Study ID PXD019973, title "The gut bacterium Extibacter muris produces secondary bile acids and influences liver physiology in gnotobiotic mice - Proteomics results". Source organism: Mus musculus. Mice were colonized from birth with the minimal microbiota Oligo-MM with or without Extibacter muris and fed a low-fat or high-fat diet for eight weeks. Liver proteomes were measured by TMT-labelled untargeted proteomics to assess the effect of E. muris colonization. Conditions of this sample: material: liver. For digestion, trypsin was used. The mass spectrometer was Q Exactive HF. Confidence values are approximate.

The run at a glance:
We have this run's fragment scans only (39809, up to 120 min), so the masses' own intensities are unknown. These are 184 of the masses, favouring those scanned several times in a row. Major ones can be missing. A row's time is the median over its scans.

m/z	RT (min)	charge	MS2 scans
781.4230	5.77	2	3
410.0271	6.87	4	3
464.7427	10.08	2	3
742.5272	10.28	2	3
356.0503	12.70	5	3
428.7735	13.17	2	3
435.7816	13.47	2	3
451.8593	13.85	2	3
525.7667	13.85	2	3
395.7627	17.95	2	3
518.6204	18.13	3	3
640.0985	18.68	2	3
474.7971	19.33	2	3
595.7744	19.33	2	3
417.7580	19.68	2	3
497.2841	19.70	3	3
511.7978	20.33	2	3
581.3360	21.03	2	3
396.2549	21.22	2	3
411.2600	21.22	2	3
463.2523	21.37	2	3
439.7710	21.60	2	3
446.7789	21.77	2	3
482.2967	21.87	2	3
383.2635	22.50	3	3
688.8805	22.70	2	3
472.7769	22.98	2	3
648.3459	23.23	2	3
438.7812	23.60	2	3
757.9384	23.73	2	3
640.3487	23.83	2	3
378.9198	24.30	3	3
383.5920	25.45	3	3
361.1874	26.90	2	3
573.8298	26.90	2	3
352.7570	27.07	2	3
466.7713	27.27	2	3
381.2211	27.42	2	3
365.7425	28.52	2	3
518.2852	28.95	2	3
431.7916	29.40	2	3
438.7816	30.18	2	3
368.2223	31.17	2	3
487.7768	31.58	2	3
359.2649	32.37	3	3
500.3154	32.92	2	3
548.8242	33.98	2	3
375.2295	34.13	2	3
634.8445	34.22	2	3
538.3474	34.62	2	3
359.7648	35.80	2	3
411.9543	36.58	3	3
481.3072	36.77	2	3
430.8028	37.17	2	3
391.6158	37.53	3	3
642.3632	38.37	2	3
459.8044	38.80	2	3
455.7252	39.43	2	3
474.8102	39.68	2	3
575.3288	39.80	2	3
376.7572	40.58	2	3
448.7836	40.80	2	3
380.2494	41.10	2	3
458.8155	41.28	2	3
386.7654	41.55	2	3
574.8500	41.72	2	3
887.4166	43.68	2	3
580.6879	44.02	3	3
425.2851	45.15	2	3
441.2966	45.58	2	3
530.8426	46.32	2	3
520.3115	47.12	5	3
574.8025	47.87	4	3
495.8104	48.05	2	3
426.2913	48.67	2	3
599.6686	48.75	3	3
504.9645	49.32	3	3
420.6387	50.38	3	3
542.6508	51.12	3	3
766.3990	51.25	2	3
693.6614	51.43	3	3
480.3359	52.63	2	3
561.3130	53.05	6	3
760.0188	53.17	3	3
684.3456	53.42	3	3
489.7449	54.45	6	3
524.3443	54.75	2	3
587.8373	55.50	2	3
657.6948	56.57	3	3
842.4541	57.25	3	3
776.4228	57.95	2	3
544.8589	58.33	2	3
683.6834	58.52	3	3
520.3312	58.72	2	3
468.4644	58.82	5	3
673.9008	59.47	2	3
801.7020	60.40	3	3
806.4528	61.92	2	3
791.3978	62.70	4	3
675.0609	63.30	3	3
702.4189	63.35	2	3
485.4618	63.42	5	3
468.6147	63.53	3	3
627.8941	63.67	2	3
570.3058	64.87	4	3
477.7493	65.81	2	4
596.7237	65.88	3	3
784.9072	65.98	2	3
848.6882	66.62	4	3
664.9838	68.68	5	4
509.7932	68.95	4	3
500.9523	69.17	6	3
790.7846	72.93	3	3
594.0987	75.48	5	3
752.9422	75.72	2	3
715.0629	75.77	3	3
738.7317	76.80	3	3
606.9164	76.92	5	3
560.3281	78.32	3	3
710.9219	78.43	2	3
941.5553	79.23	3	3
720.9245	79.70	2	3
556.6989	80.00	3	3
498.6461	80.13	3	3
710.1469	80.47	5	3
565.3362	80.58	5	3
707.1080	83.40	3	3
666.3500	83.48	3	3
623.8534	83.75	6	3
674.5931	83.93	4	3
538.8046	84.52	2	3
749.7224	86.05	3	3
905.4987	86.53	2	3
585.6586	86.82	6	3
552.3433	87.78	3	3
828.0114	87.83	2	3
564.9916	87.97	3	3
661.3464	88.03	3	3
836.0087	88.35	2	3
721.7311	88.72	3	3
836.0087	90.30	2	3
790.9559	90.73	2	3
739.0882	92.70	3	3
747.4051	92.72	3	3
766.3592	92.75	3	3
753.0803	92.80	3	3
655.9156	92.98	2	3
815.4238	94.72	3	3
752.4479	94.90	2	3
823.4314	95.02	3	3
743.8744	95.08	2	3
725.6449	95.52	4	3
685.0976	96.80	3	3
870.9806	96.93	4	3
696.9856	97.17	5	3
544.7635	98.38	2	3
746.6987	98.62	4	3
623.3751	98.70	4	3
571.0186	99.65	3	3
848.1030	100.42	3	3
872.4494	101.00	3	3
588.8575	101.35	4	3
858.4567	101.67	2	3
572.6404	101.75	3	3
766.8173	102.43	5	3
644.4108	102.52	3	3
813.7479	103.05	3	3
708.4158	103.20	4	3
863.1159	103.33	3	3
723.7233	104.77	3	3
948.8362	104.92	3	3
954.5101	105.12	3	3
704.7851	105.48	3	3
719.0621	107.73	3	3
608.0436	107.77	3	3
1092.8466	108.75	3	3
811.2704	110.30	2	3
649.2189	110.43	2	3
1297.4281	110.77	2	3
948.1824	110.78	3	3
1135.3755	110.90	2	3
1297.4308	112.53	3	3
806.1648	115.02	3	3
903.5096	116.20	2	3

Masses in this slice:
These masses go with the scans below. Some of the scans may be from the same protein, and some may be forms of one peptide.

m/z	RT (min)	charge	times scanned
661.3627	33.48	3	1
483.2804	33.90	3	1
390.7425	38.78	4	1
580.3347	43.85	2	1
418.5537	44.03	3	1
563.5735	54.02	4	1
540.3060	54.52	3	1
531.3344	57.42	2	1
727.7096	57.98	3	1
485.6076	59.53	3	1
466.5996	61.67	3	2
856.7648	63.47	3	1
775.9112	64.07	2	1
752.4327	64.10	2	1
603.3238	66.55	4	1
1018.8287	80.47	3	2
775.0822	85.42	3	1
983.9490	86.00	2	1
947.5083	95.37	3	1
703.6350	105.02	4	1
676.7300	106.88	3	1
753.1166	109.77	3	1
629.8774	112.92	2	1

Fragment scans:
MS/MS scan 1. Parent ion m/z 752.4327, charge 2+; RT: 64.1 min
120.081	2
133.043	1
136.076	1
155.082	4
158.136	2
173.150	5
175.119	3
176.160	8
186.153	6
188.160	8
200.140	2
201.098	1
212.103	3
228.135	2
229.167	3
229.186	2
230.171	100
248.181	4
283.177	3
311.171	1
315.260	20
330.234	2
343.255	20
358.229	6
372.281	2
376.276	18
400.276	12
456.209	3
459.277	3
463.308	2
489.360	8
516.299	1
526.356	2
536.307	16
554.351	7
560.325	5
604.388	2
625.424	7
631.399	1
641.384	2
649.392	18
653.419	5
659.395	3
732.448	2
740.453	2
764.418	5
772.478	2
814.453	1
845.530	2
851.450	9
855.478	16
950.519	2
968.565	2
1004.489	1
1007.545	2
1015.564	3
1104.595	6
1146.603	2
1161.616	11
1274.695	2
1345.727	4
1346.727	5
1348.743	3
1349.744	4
Sequence: (+229.16)-LGPGVSDIC(+57.02)K(+229.16)
Posterior probability: 99%
Could also be: n/a
Protein: Prosaposin (Psap, Q61207)
Peak annotations:
133.043: Imm-C(cam)
155.082: GP internal
212.103: GPG internal
230.171: tag ion
311.171: GPGV internal
315.260: a1+
343.255: b1+
372.281: a2+
376.276: y1+
400.276: b2+
456.209: PGVSD internal
526.356: a4+
536.307: y2+
554.351: b4+
625.424: a5+
649.392: y3+
653.419: b5+
740.453: b6+
764.418: y4+
851.450: y5+
855.478: b7+
950.519: y6+
968.565: b8+
1007.545: y7+
1104.595: y8+
1161.616: y9+

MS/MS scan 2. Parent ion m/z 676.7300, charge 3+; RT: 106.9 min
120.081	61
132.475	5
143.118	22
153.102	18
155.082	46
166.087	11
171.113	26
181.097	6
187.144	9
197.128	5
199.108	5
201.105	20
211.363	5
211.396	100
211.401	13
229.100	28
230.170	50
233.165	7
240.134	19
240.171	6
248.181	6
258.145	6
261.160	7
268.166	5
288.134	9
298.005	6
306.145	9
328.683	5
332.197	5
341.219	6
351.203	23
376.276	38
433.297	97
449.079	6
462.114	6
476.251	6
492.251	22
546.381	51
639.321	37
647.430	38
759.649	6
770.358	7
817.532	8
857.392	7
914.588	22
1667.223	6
Sequence: GISAFLVPMPTPGLTLGK(+229.16)
Posterior probability: 99%
Could also be: n/a
Protein: Short-chain specific acyl-CoA dehydrogenase, mitochondrial (Acads, Q07417)
Peak annotations:
120.081: Imm-F
143.118: a2+
153.102: b2-H2O+
155.082: PG internal
171.113: b2+
181.097: PT-H2O internal
197.128: VP internal
199.108: PT internal
201.105: PM-CO internal
229.100: PM internal
230.170: tag ion
233.165: FL-CO internal
240.134: b3-H2O+
258.145: b3+
261.160: FL internal
268.166: PGL internal
288.134: SAF-H2O internal
306.145: SAF internal
332.197: AFL internal
376.276: y1+
433.297: y2+
476.251: b5+
546.381: y3+
647.430: y4+
817.532: y6+
914.588: y7+

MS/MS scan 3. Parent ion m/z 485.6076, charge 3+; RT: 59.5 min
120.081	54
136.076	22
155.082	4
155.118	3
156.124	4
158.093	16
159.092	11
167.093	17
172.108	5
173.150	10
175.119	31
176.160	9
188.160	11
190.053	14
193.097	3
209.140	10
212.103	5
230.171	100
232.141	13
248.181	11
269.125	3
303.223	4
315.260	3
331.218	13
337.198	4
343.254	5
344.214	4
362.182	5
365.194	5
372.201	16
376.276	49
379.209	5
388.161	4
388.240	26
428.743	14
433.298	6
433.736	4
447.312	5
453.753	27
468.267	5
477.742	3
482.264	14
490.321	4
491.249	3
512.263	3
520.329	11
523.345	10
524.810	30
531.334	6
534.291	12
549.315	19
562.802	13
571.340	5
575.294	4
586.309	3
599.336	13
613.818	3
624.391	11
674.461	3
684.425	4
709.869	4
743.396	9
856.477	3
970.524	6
Sequence: (+229.16)-TGPNLH(+57.02)GLFGR
Posterior probability: 90%
Could also be: n/a
Protein: Cytochrome c, somatic (Cycs, P62897)
Peak annotations:
120.081: Imm-F
155.082: GP internal
158.093: y1-NH3+
175.119: y1+
212.103: PN internal
230.171: tag ion
232.141: y2+
269.125: GPN internal
303.223: a1+
331.218: b1+
362.182: y3-NH3+
365.194: LH(+57.02)G internal
372.201: y6++
379.209: y3+
388.240: b2+
428.743: y7++
453.753: b6++
482.264: b7++
512.263: H(+57.02)GLF internal
534.291: y9++
549.315: y5+
562.802: y10++
571.340: a4+
599.336: b4+
743.396: y6+
856.477: y7+
970.524: y8+

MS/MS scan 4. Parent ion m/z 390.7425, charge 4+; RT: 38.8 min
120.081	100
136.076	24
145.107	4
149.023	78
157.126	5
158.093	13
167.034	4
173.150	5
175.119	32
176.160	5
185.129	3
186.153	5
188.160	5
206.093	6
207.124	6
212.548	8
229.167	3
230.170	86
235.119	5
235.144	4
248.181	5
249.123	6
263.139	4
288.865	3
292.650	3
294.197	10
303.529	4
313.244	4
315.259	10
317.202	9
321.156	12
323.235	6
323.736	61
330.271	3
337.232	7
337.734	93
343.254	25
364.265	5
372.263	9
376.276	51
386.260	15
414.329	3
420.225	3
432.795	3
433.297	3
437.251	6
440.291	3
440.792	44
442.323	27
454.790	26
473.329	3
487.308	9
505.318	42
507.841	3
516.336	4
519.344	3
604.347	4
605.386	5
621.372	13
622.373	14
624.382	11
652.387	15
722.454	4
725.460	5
Sequence: (+229.16)-SK(+229.16)PHFEK(+229.16)
Posterior probability: 99%
Could also be: n/a
Protein: Kynurenine--oxoglutarate transaminase 3 (Kyat3, Q71RI9)
Peak annotations:
120.081: Imm-F
230.170: tag ion
303.529: b4+++
317.202: b1+
337.734: b2++
376.276: y1+
386.260: b3++
454.790: b4++
487.308: y2-H2O+
505.318: y2+
652.387: y3+

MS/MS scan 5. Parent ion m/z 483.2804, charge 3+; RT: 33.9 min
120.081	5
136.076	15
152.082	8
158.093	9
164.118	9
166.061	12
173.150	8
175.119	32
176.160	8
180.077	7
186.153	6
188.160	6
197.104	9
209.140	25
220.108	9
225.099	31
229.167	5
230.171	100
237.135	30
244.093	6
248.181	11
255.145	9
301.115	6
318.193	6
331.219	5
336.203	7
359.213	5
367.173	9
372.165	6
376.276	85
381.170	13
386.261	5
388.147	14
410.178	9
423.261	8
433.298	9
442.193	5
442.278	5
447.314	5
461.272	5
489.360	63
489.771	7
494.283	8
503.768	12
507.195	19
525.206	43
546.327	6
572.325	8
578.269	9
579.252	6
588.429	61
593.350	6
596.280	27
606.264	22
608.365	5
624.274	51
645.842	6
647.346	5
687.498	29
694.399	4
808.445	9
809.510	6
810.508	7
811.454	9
Sequence: HSGQDVHVVLK(+229.16)
Posterior probability: 99%
Could also be: n/a
Protein: NSFL1 cofactor p47 (Nsfl1c, Q9CZ44)
Peak annotations:
197.104: a2+
209.140: VH-CO internal
225.099: b2+
230.171: tag ion
237.135: VH internal
244.093: QD internal
301.115: GQD internal
336.203: VHV internal
372.165: b7-H2O++
376.276: y1+
381.170: b7++
388.147: SGQD internal
410.178: b4+
489.360: y2+
507.195: b5-H2O+
525.206: b5+
588.429: y3+
596.280: a6+
606.264: b6-H2O+
624.274: b6+
687.498: y4+

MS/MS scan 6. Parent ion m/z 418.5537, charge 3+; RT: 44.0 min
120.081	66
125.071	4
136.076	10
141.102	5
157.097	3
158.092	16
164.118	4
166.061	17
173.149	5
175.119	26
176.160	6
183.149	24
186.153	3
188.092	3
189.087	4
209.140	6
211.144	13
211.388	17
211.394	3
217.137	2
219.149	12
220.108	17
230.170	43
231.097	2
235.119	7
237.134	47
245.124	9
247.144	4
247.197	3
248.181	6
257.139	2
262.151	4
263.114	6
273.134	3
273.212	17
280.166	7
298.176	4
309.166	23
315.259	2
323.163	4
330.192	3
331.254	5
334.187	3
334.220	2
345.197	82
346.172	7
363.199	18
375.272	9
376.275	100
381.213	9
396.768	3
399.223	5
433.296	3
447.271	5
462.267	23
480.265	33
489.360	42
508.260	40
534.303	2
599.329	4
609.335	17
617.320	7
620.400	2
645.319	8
Sequence: (+229.16)-DYHFVTSR
Posterior probability: 99%
Could also be: n/a
Protein: Disks large homolog 1 (Dlg1, Q811D0)
Peak annotations:
120.081: Imm-F
136.076: Imm-Y
158.092: y1-NH3+
175.119: y1+
189.087: TS internal
219.149: FV-CO internal
230.170: tag ion
245.124: y2-NH3+
247.144: FV internal
262.151: y2+
323.163: b3++
345.197: b1+
346.172: y3-NH3+
363.199: y3+
462.267: y4+
480.265: a2+
508.260: b2+
609.335: y5+
617.320: a3+
645.319: b3+

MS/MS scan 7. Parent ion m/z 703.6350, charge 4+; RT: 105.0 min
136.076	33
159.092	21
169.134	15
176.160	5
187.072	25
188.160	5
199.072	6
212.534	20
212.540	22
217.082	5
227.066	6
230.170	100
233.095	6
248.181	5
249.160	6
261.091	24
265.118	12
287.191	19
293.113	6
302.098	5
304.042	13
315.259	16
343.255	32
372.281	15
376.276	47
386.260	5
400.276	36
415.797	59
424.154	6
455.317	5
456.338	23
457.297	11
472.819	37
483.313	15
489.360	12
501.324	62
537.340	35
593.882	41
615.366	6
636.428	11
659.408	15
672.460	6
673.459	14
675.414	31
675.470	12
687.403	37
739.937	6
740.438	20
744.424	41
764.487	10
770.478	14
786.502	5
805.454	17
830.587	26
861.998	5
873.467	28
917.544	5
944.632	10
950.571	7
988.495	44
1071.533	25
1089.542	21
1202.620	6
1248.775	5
Sequence: (+229.16)-GITWGEDTLMEYLENPK(+229.16)K(+229.16)
Posterior probability: 99%
Could also be: n/a
Protein: Cytochrome c, somatic (Cycs, P62897)
Peak annotations:
136.076: Imm-Y
159.092: Imm-W
187.072: GE internal
199.072: DT-H2O internal
217.082: DT internal
230.170: tag ion
233.095: ME-CO internal
261.091: ME internal
265.118: EY-CO internal
287.191: b1+
293.113: EY internal
302.098: GED internal
372.281: a2+
376.276: y1+
400.276: b2+
415.797: y3++
424.154: MEY internal
455.317: PK(+229.16) internal
472.819: y4++
483.313: b3-H2O+
501.324: b3+
537.340: y5++
593.882: y6++
659.408: a4+
675.414: y7++
687.403: b4+
739.937: y8++
744.424: b5+
805.454: y9++
830.587: y3+
861.998: y10++
873.467: b6+
944.632: y4+
988.495: b7+
1071.533: b8-H2O+
1089.542: b8+
1202.620: b9+

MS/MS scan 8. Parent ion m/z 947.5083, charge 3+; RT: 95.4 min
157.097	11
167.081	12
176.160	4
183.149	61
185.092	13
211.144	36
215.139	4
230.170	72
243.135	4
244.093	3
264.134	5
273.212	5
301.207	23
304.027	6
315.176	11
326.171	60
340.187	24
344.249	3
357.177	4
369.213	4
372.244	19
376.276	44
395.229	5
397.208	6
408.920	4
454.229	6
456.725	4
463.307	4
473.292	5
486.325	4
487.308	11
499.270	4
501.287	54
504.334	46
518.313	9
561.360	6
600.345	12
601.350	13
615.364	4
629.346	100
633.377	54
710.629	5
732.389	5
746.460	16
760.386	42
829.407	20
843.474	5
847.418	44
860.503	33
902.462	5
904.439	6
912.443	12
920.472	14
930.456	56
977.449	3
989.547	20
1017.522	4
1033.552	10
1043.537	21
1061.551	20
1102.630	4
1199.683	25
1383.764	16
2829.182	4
Sequence: (+229.16)-AAEQMSTLPIDAPSPLENLEQK(+229.16)
Posterior probability: 99%
Could also be: n/a
Protein: Microtubule-associated protein 4 (Map4, P27546)
Peak annotations:
157.097: PS-CO internal
167.081: PS-H2O internal
183.149: LP-CO internal
185.092: PS internal
211.144: LP internal
215.139: TL internal
230.170: tag ion
243.135: LE internal
244.093: EN internal
273.212: a1+
301.207: b1+
326.171: PID internal
340.187: PLE internal
344.249: a2+
357.177: LEN internal
372.244: b2+
376.276: y1+
395.229: PSPL internal
397.208: PIDA internal
454.229: PLEN internal
473.292: a3+
486.325: y2-H2O+
487.308: y2-NH3+
501.287: b3+
504.334: y2+
600.345: y8++
601.350: a4+
615.364: y3-H2O+
629.346: b4+
633.377: y3+
732.389: a5+
746.460: y4+
760.386: b5+
829.407: b6-H2O+
843.474: y5-NH3+
847.418: b6+
860.503: y5+
930.456: b7-H2O+
989.547: y6+
1033.552: a8+
1043.537: b8-H2O+
1061.551: b8+
1102.630: y7+
1199.683: y8+
1383.764: y10+

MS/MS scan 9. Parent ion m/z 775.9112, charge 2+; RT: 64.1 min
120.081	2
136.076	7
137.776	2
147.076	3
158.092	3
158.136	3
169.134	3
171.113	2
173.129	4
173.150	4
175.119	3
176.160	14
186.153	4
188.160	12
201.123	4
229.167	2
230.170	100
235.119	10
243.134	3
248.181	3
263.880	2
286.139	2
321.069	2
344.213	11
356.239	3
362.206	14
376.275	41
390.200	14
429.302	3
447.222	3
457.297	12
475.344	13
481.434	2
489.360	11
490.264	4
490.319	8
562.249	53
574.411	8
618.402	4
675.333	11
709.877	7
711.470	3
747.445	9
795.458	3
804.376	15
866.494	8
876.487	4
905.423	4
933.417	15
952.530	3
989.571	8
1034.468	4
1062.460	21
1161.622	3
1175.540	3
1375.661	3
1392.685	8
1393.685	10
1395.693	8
Sequence: (+229.16)-C(+57.02)GDLEEELK(+229.16)
Posterior probability: 99%
Could also be: n/a
Protein: Tropomyosin beta chain (Tpm2, P58774) (or a close relative)
Peak annotations:
230.170: tag ion
243.134: LE internal
286.139: GDL internal
362.206: a1+
376.275: y1+
390.200: b1+
447.222: b2+
489.360: y2+
562.249: b3+
618.402: y3+
675.333: b4+
747.445: y4+
804.376: b5+
876.487: y5+
905.423: a6+
933.417: b6+
989.571: y6+
1034.468: a7+
1062.460: b7+
1161.622: y8+
1175.540: b8+

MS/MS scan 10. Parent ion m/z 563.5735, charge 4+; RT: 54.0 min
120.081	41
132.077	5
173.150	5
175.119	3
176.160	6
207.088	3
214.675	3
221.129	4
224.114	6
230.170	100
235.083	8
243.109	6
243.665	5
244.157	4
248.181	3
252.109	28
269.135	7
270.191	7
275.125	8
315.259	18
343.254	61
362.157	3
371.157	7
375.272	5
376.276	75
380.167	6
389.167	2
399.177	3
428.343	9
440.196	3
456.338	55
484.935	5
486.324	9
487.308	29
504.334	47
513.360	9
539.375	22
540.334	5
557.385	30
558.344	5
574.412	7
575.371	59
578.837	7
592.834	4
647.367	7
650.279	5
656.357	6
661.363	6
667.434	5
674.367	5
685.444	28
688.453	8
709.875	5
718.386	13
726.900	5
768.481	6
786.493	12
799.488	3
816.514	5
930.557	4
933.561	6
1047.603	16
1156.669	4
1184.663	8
Sequence: (+229.16)-LITQTFNHHNQLAQK(+229.16)
Posterior probability: 99%
Could also be: n/a
Protein: Nuclear migration protein nudC (Nudc, O35685)
Peak annotations:
120.081: Imm-F
224.114: NH-CO internal
230.170: tag ion
243.109: NQ internal
244.157: y2-NH3++
252.109: NH internal
275.125: HH internal
315.259: a1+
343.254: b1+
376.276: y1+
380.167: HNQ internal
389.167: NHH internal
399.177: FNH internal
428.343: a2+
456.338: b2+
486.324: y2-H2O+
487.308: y2-NH3+
504.334: y2+
539.375: b3-H2O+
557.385: b3+
558.344: y3-NH3+
575.371: y3+
592.834: b8++
661.363: b9++
667.434: b4-H2O+
685.444: b4+
688.453: y4+
709.875: b10-NH3++
718.386: b10++
768.481: b5-H2O+
786.493: b5+
799.488: y5-NH3+
816.514: y5+
930.557: y6+
933.561: b6+
1047.603: b7+
1156.669: a8+
1184.663: b8+

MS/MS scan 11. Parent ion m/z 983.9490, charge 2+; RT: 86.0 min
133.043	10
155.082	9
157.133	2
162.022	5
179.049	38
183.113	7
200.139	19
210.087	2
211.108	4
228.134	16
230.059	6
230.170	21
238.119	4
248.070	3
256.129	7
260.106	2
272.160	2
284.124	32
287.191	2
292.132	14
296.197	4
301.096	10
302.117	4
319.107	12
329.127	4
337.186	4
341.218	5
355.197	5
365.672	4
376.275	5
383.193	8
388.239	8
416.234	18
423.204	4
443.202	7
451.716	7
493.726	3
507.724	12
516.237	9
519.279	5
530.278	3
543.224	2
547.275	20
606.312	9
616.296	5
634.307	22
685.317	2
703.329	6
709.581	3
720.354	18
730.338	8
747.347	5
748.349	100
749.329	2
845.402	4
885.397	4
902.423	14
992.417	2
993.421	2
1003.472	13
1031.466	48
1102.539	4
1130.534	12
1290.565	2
Sequence: (+229.16)-GEMSNPGEVC(+57.02)SALNLC(+57.02)
Posterior probability: 99%
Could also be: n/a
Protein: Prosaposin (Psap, Q61207)
Peak annotations:
133.043: Imm-C(cam)
155.082: PG internal
179.049: y1+
200.139: LN-CO internal
228.134: LN internal
230.059: C(+57.02)S-H2O internal
230.170: tag ion
248.070: C(+57.02)S internal
260.106: VC(+57.02) internal
272.160: SAL internal
284.124: PGE internal
287.191: b1+
292.132: y2+
301.096: C(+57.02)SA-H2O internal
319.107: C(+57.02)SA internal
341.218: LNL internal
383.193: PGEV internal
388.239: a2+
416.234: b2+
519.279: a3+
543.224: PGEVC(+57.02) internal
547.275: b3+
606.312: a4+
616.296: b4-H2O+
634.307: b4+
720.354: a5+
730.338: b5-H2O+
748.349: b5+
845.402: b6+
885.397: b7-NH3+
902.423: b7+
1003.472: a8+
1031.466: b8+
1102.539: a9+
1130.534: b9+
1290.565: b10+

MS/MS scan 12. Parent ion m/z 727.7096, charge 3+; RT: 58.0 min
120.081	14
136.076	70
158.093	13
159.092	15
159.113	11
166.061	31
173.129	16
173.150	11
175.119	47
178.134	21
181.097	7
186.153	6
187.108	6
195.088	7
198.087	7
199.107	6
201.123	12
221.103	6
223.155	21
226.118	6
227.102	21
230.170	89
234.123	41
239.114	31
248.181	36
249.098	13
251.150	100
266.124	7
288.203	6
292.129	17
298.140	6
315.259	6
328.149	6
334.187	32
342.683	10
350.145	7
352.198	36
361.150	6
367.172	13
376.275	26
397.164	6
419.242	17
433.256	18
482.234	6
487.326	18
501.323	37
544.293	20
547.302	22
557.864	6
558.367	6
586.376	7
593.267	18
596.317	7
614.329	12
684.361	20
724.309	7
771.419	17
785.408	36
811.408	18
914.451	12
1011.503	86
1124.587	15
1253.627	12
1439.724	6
Sequence: LHTVYQSVELPETHQMLR
Posterior probability: 99%
Could also be: n/a
Protein: Short-chain specific acyl-CoA dehydrogenase, mitochondrial (Acads, Q07417)
Peak annotations:
136.076: Imm-Y
158.093: y1-NH3+
159.113: SV-CO internal
173.129: TV-CO internal
175.119: y1+
187.108: SV internal
199.107: PE-CO internal
201.123: TV internal
221.103: HT-H2O internal
223.155: a2+
227.102: PE internal
239.114: HT internal
251.150: b2+
266.124: HQ internal
288.203: y2+
292.129: YQ internal
328.149: PET internal
334.187: b3-H2O+
342.683: y5++
352.198: b3+
367.172: THQ internal
397.164: HQM internal
419.242: y3+
433.256: b4-H2O+
547.302: y4+
593.267: PETHQ internal
596.317: b5-H2O+
614.329: b5+
684.361: y5+
724.309: PETHQM internal
785.408: y6+
811.408: b7-H2O+
914.451: y7+
1011.503: y8+
1124.587: y9+
1253.627: y10+
1439.724: y12+

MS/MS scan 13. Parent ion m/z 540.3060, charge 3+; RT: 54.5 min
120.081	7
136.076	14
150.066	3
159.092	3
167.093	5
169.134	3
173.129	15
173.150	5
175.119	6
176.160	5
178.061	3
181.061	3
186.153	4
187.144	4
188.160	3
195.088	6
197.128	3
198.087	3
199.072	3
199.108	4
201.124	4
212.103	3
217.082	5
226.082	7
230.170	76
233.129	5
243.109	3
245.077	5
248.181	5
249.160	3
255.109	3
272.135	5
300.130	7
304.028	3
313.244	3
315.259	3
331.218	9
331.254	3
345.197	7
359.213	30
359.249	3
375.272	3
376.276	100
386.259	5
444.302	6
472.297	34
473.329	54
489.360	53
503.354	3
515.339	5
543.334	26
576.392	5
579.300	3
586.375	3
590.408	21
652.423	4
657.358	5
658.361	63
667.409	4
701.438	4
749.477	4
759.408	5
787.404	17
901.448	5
Sequence: (+229.16)-ELADENQTLK(+229.16)
Posterior probability: 99%
Could also be: n/a
Protein: NSFL1 cofactor p47 (Nsfl1c, Q9CZ44)
Peak annotations:
217.082: DE-CO internal
230.170: tag ion
243.109: NQ internal
245.077: DE internal
331.218: a1+
359.213: b1+
359.249: y1-NH3+
376.276: y1+
444.302: a2+
472.297: b2+
489.360: y2+
515.339: a3+
543.334: b3+
590.408: y3+
658.361: b4+
701.438: y4-NH3+
759.408: a5+
787.404: b5+
901.448: b6+

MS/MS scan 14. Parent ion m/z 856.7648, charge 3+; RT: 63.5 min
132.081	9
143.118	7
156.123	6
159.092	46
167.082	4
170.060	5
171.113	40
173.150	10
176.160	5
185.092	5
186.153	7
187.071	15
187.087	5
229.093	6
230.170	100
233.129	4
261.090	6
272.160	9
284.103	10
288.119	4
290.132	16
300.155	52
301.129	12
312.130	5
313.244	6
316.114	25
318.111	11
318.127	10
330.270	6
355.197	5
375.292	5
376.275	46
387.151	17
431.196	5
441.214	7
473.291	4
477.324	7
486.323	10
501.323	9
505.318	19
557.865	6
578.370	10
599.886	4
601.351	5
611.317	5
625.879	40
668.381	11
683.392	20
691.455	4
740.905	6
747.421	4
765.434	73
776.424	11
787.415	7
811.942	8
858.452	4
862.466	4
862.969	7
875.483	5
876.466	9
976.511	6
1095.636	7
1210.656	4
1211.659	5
Sequence: LGEMWNNTAADDK(+229.16)QPYEK(+229.16)
Posterior probability: 99%
Could also be: n/a
Protein: High mobility group protein B1 (Hmgb1, P63158)
Peak annotations:
143.118: a2+
159.092: Imm-W
171.113: b2+
187.071: GE internal
229.093: NN internal
230.170: tag ion
261.090: EM internal
272.160: a3+
290.132: MW-CO internal
300.155: b3+
301.129: WN internal
318.111: GEM internal
318.127: MW internal
376.275: y1+
431.196: b4+
473.291: DK(+229.16) internal
486.323: K(+229.16)Q internal
505.318: y2+
601.351: DK(+229.16)Q internal
625.879: y6++
668.381: y3+
683.392: y7++
740.905: y8++
747.421: y4-H2O+
765.434: y4+
776.424: y9++
811.942: y10++
862.466: y11++
862.969: y11++ isotope
875.483: y5-H2O+
876.466: y5-NH3+
976.511: y13++

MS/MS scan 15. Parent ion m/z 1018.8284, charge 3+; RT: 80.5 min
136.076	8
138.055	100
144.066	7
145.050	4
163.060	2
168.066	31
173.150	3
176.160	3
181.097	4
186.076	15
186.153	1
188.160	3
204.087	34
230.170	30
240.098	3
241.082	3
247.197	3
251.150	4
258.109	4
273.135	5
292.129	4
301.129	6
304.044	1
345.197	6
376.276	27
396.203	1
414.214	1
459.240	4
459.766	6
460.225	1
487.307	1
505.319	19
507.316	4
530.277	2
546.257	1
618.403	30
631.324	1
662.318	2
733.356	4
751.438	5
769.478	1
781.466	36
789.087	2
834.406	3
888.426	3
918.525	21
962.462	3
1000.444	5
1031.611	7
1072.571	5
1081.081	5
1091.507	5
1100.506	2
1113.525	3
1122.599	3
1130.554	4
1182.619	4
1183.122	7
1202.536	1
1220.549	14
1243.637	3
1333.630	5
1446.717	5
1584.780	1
Sequence: (+229.16)-DN(+892.32)ATQEEILHYLEK(+229.16) picked at isotope +1
Posterior probability: 90%
Could also be: n/a
Protein: Prosaposin (Psap, Q61207)
Peak annotations:
136.076: Imm-Y
138.055: HexNAc fragment oxonium
144.066: HexNAc fragment oxonium
168.066: HexNAc-2H2O oxonium
186.076: HexNAc-H2O oxonium
204.087: HexNAc oxonium
230.170: tag ion
240.098: QE-H2O internal
251.150: LH internal
258.109: QE internal
273.135: HY-CO internal
301.129: HY internal
345.197: b1+
376.276: y1+
414.214: LHY internal
459.240: b2+
459.766: y5++
487.307: y2-H2O+
505.319: y2+
530.277: b3+
618.403: y3+
631.324: b4+
781.466: y4+
888.426: b6+
918.525: y5+
1000.444: b7-NH3+
1031.611: y6+
1081.081: Y0++
1113.525: b8-NH3+
1130.554: b8+
1182.619: Y1++
1183.122: Y1++ isotope
1243.637: b9+

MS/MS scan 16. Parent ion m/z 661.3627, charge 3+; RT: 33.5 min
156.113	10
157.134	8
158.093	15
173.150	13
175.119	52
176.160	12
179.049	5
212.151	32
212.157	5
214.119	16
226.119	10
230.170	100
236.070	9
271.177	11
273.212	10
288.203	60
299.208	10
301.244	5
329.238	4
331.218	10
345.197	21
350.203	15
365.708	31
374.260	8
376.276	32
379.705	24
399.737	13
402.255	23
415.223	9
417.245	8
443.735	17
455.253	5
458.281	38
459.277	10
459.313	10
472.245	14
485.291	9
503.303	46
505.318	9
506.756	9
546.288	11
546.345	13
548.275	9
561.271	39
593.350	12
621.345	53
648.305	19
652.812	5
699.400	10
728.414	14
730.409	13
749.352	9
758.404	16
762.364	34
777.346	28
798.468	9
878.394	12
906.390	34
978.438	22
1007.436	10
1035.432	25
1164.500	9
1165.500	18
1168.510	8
Sequence: (+229.16)-TATPQQAQEVH(+57.02)EK(+229.16)
Posterior probability: 75%
Could also be: n/a
Protein: Triosephosphate isomerase (Tpi1, P17751), if the peptide is right
Peak annotations:
230.170: tag ion
331.218: b1+
350.203: y3++
374.260: a2+
376.276: y1+
399.737: y4++
402.255: b2+
455.253: y5-H2O++
485.291: b3-H2O+
503.303: b3+
505.318: y2+
699.400: y3+
728.414: b5+
798.468: y4+

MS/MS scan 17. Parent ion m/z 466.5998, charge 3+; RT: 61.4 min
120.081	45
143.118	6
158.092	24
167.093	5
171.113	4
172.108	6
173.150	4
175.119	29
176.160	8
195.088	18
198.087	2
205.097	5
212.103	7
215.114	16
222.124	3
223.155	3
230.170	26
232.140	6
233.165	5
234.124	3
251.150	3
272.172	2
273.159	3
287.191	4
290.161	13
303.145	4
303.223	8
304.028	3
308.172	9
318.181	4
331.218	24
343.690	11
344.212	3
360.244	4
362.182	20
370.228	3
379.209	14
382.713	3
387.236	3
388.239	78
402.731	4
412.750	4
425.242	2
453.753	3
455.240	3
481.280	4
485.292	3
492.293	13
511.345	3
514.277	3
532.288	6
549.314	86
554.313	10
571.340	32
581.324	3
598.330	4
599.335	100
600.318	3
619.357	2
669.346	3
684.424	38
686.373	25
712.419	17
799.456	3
Compared with scan 3, this peptide measures about 57.02 Da lighter. The peaks in common include that scan's b1+, b2+, b4+, y1+, y2+, y3+ and y5+. Moved by the same mass, divided by the ion's charge: scan 3's b6++ to 425.242, b7++ to 453.753, y6+ to 686.373, y6++ to 343.690, y7+ to 799.456.
Sequence: (+229.16)-TGPNLHGLFGR
Posterior probability: 99%
Could also be: n/a
Protein: Cytochrome c, somatic (Cycs, P62897)
Peak annotations:
120.081: Imm-F
143.118: GL-CO internal
158.092: y1-NH3+
167.093: HG-CO internal
171.113: GL internal
175.119: y1+
195.088: HG internal
205.097: FG internal
212.103: PN internal
215.114: y2-NH3+
223.155: LH-CO internal
230.170: tag ion
232.140: y2+
251.150: LH internal
303.223: a1+
308.172: LHG internal
318.181: GLF internal
331.218: b1+
343.690: y6++
360.244: a2+
362.182: y3-NH3+
370.228: b2-H2O+
379.209: y3+
388.239: b2+
425.242: b6++
453.753: b7++
455.240: HGLF internal
485.292: b3+
492.293: y4+
532.288: y5-NH3+
549.314: y5+
571.340: a4+
581.324: b4-H2O+
599.335: b4+
669.346: y6-NH3+
684.424: a5+
686.373: y6+
712.419: b5+
799.456: y7+

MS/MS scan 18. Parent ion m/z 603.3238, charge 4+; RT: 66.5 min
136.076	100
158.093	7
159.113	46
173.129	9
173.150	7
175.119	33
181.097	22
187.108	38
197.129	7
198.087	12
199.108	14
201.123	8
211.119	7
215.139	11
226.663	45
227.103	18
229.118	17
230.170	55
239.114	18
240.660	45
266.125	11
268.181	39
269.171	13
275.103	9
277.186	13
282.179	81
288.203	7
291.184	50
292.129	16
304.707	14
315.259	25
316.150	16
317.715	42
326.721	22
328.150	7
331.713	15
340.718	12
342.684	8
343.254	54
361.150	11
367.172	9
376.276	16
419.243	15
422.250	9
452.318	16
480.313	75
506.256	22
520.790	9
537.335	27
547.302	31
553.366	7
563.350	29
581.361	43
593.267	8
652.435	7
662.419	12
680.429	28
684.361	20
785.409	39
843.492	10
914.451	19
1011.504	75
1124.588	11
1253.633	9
Relative to scan 12, the neutral mass is about 229.16 Da heavier. Recurring here: scan 12's y4+, y5+, y5++, y6+, y7+, y8+, y9+ and y10+. Shifted by that mass: scan 12's b2+ to 480.313, b3+ to 581.361, b5+ to 843.492.
Sequence: (+229.16)-LHTVYQSVELPETHQMLR
Posterior probability: 99%
Could also be: n/a
Protein: Short-chain specific acyl-CoA dehydrogenase, mitochondrial (Acads, Q07417)
Peak annotations:
136.076: Imm-Y
158.093: y1-NH3+
159.113: SV-CO internal
173.129: TV-CO internal
175.119: y1+
187.108: SV internal
199.108: PE-CO internal
201.123: TV internal
211.119: HT-CO internal
227.103: PE internal
229.118: VE internal
230.170: tag ion
239.114: HT internal
240.660: b2++
266.125: HQ internal
282.179: b3-H2O++
288.203: y2+
291.184: b3++
292.129: YQ internal
315.259: a1+
316.150: SVE internal
328.150: PET internal
331.713: b4-H2O++
340.718: b4++
342.684: y5++
343.254: b1+
367.172: THQ internal
419.243: y3+
422.250: b5++
452.318: a2+
480.313: b2+
506.256: y8++
520.790: b7-H2O++
547.302: y4+
553.366: a3+
563.350: b3-H2O+
581.361: b3+
593.267: PETHQ internal
652.435: a4+
662.419: b4-H2O+
680.429: b4+
684.361: y5+
785.409: y6+
843.492: b5+
914.451: y7+
1011.504: y8+
1124.588: y9+
1253.633: y10+

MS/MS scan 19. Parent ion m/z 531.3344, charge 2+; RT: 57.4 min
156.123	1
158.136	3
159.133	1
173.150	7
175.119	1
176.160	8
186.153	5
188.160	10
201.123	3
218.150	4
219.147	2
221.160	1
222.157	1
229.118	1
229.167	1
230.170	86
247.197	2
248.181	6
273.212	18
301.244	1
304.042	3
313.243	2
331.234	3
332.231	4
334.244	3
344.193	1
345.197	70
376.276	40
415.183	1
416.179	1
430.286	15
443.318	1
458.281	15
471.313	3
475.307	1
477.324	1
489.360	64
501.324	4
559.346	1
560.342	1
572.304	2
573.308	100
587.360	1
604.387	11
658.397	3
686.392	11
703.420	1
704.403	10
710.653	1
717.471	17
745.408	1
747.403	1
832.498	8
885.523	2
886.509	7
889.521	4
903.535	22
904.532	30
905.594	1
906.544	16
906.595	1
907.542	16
Sequence: no peptide assigned

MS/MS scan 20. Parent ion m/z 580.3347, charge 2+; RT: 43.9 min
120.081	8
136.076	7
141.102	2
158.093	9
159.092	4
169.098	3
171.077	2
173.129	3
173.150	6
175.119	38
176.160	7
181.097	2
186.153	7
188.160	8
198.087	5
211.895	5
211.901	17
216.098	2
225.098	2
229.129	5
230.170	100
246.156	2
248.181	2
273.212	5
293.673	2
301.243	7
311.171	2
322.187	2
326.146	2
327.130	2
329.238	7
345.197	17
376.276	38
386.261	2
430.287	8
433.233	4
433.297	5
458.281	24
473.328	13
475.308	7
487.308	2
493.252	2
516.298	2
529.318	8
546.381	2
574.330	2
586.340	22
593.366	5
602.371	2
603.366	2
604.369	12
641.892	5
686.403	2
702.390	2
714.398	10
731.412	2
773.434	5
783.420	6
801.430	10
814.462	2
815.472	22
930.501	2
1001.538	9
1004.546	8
Sequence: (+229.16)-DLQQSIAR
Posterior probability: 99%
Could also be: n/a
Protein: Programmed cell death 6-interacting protein (Pdcd6ip, Q9WU78)
Peak annotations:
158.093: y1-NH3+
175.119: y1+
229.129: y2-NH3+
230.170: tag ion
246.156: y2+
345.197: b1+
430.287: a2+
458.281: b2+
574.330: y5+
586.340: b3+
686.403: a4+
702.390: y6+
714.398: b4+
773.434: a5+
783.420: b5-H2O+
801.430: b5+
815.472: y7+

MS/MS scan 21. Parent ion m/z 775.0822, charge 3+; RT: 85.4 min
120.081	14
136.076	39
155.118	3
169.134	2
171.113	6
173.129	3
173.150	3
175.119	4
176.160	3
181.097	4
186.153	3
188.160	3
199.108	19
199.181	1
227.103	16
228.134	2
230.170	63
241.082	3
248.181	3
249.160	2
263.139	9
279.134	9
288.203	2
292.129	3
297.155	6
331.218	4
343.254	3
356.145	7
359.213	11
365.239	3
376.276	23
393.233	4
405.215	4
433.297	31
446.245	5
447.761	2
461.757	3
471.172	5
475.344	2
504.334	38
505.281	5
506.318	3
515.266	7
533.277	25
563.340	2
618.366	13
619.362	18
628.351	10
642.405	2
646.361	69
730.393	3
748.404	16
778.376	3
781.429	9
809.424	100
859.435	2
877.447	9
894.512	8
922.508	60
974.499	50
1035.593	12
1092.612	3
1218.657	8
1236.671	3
Sequence: (+229.16)-ESSIYLIGGSIPEEDAGK(+229.16)
Posterior probability: 90%
Could also be: n/a
Protein: Omega-amidase NIT2 (Nit2, Q9JHW2)
Peak annotations:
136.076: Imm-Y
171.113: IG internal
199.108: PE-CO internal
227.103: PE internal
228.134: IGG internal
230.170: tag ion
331.218: a1+
356.145: PEE internal
359.213: b1+
376.276: y1+
433.297: y2+
446.245: b2+
471.172: PEED internal
504.334: y3+
505.281: a3+
515.266: b3-H2O+
533.277: b3+
618.366: a4+
619.362: y4+
628.351: b4-H2O+
646.361: b4+
730.393: y5-H2O+
748.404: y5+
781.429: a5+
809.424: b5+
859.435: y6-H2O+
877.447: y6+
894.512: a6+
922.508: b6+
974.499: y7+
1035.593: b7+
1092.612: b8+
1218.657: b10-H2O+
1236.671: b10+

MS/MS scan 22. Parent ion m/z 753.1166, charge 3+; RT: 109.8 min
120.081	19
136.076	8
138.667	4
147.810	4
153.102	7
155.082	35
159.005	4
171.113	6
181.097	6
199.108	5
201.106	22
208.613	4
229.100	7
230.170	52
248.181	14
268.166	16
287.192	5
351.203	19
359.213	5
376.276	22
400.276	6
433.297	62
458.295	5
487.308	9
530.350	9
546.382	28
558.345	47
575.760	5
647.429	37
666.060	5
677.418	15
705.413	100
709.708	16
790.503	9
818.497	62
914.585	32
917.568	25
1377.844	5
Compared with scan 2, the neutral mass is about 229.16 Da heavier. Recurring here: scan 2's y1+, y2+, y3+, y4+ and y7+. Shifted by that mass: that scan's b2+ to 400.276, b3+ to 487.308, b5+ to 705.413.
Sequence: (+229.16)-GISAFLVPMPTPGLTLGK(+229.16)
Posterior probability: 99%
Could also be: n/a
Protein: Short-chain specific acyl-CoA dehydrogenase, mitochondrial (Acads, Q07417)
Peak annotations:
120.081: Imm-F
155.082: PG internal
171.113: GL internal
181.097: PT-H2O internal
199.108: PT internal
201.106: PM-CO internal
229.100: PM internal
230.170: tag ion
268.166: PGL internal
287.192: b1+
376.276: y1+
400.276: b2+
433.297: y2+
487.308: b3+
530.350: a4+
546.382: y3+
558.345: b4+
647.429: y4+
677.418: a5+
705.413: b5+
790.503: a6+
818.497: b6+
914.585: y7+
917.568: b7+

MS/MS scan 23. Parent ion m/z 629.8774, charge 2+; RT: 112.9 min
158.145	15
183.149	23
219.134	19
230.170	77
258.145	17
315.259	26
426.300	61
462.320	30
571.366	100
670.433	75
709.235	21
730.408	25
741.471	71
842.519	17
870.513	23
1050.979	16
Sequence: (+229.16)-LLDVAELGSL
Posterior probability: 99%
Could also be: n/a
Protein: Leucine-rich HEV glycoprotein (Lrg1, Q91XL1)
Peak annotations:
219.134: y2+
230.170: tag ion
258.145: y3-H2O+
315.259: a1+
571.366: b3+
670.433: b4+
741.471: b5+
842.519: a6+
870.513: b6+

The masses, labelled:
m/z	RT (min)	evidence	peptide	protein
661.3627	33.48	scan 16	(+229.16)-TATPQQAQEVH(+57.02)EK(+229.16) (uncertain)	Tpi1, if the peptide is right
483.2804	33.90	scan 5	HSGQDVHVVLK(+229.16)	Nsfl1c
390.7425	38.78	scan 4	(+229.16)-SK(+229.16)PHFEK(+229.16)	Kyat3
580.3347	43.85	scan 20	(+229.16)-DLQQSIAR	Pdcd6ip
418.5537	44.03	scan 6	(+229.16)-DYHFVTSR	Dlg1
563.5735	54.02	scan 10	(+229.16)-LITQTFNHHNQLAQK(+229.16)	Nudc
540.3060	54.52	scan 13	(+229.16)-ELADENQTLK(+229.16)	Nsfl1c
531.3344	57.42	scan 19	no label	-
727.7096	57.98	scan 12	LHTVYQSVELPETHQMLR	Acads
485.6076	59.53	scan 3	(+229.16)-TGPNLH(+57.02)GLFGR	Cycs
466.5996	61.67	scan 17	(+229.16)-TGPNLHGLFGR	Cycs
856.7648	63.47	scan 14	LGEMWNNTAADDK(+229.16)QPYEK(+229.16)	Hmgb1
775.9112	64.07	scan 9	(+229.16)-C(+57.02)GDLEEELK(+229.16)	Tpm2 (or a close relative)
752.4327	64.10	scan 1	(+229.16)-LGPGVSDIC(+57.02)K(+229.16)	Psap
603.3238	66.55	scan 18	(+229.16)-LHTVYQSVELPETHQMLR	Acads
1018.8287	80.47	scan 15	(+229.16)-DN(+892.32)ATQEEILHYLEK(+229.16) picked at isotope +1	Psap
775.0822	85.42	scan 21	(+229.16)-ESSIYLIGGSIPEEDAGK(+229.16)	Nit2
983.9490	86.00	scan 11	(+229.16)-GEMSNPGEVC(+57.02)SALNLC(+57.02)	Psap
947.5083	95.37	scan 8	(+229.16)-AAEQMSTLPIDAPSPLENLEQK(+229.16)	Map4
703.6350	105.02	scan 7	(+229.16)-GITWGEDTLMEYLENPK(+229.16)K(+229.16)	Cycs
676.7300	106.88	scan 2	GISAFLVPMPTPGLTLGK(+229.16)	Acads
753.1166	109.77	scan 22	(+229.16)-GISAFLVPMPTPGLTLGK(+229.16)	Acads
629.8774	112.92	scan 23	(+229.16)-LLDVAELGSL	Lrg1

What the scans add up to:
- Scans 1, 11 and 15: 3 peptides of Prosaposin (Psap, Q61207). These scans cover residues 79-92, 123-138 and 232-241 of its 557 residues.
- Scans 2, 12, 18 and 22: 2 peptides of Short-chain specific acyl-CoA dehydrogenase, mitochondrial (Acads, Q07417). These scans cover residues 25-42 and 209-226 of its 412 residues.
- Scans 3, 7 and 17: 2 peptides of Cytochrome c, somatic (Cycs, P62897). These scans cover residues 29-39 and 57-74 of its 105 residues.
- Scans 5 and 13: 2 peptides of NSFL1 cofactor p47 (Nsfl1c, Q9CZ44). These scans cover residues 175-185 and 347-356 of its 370 residues.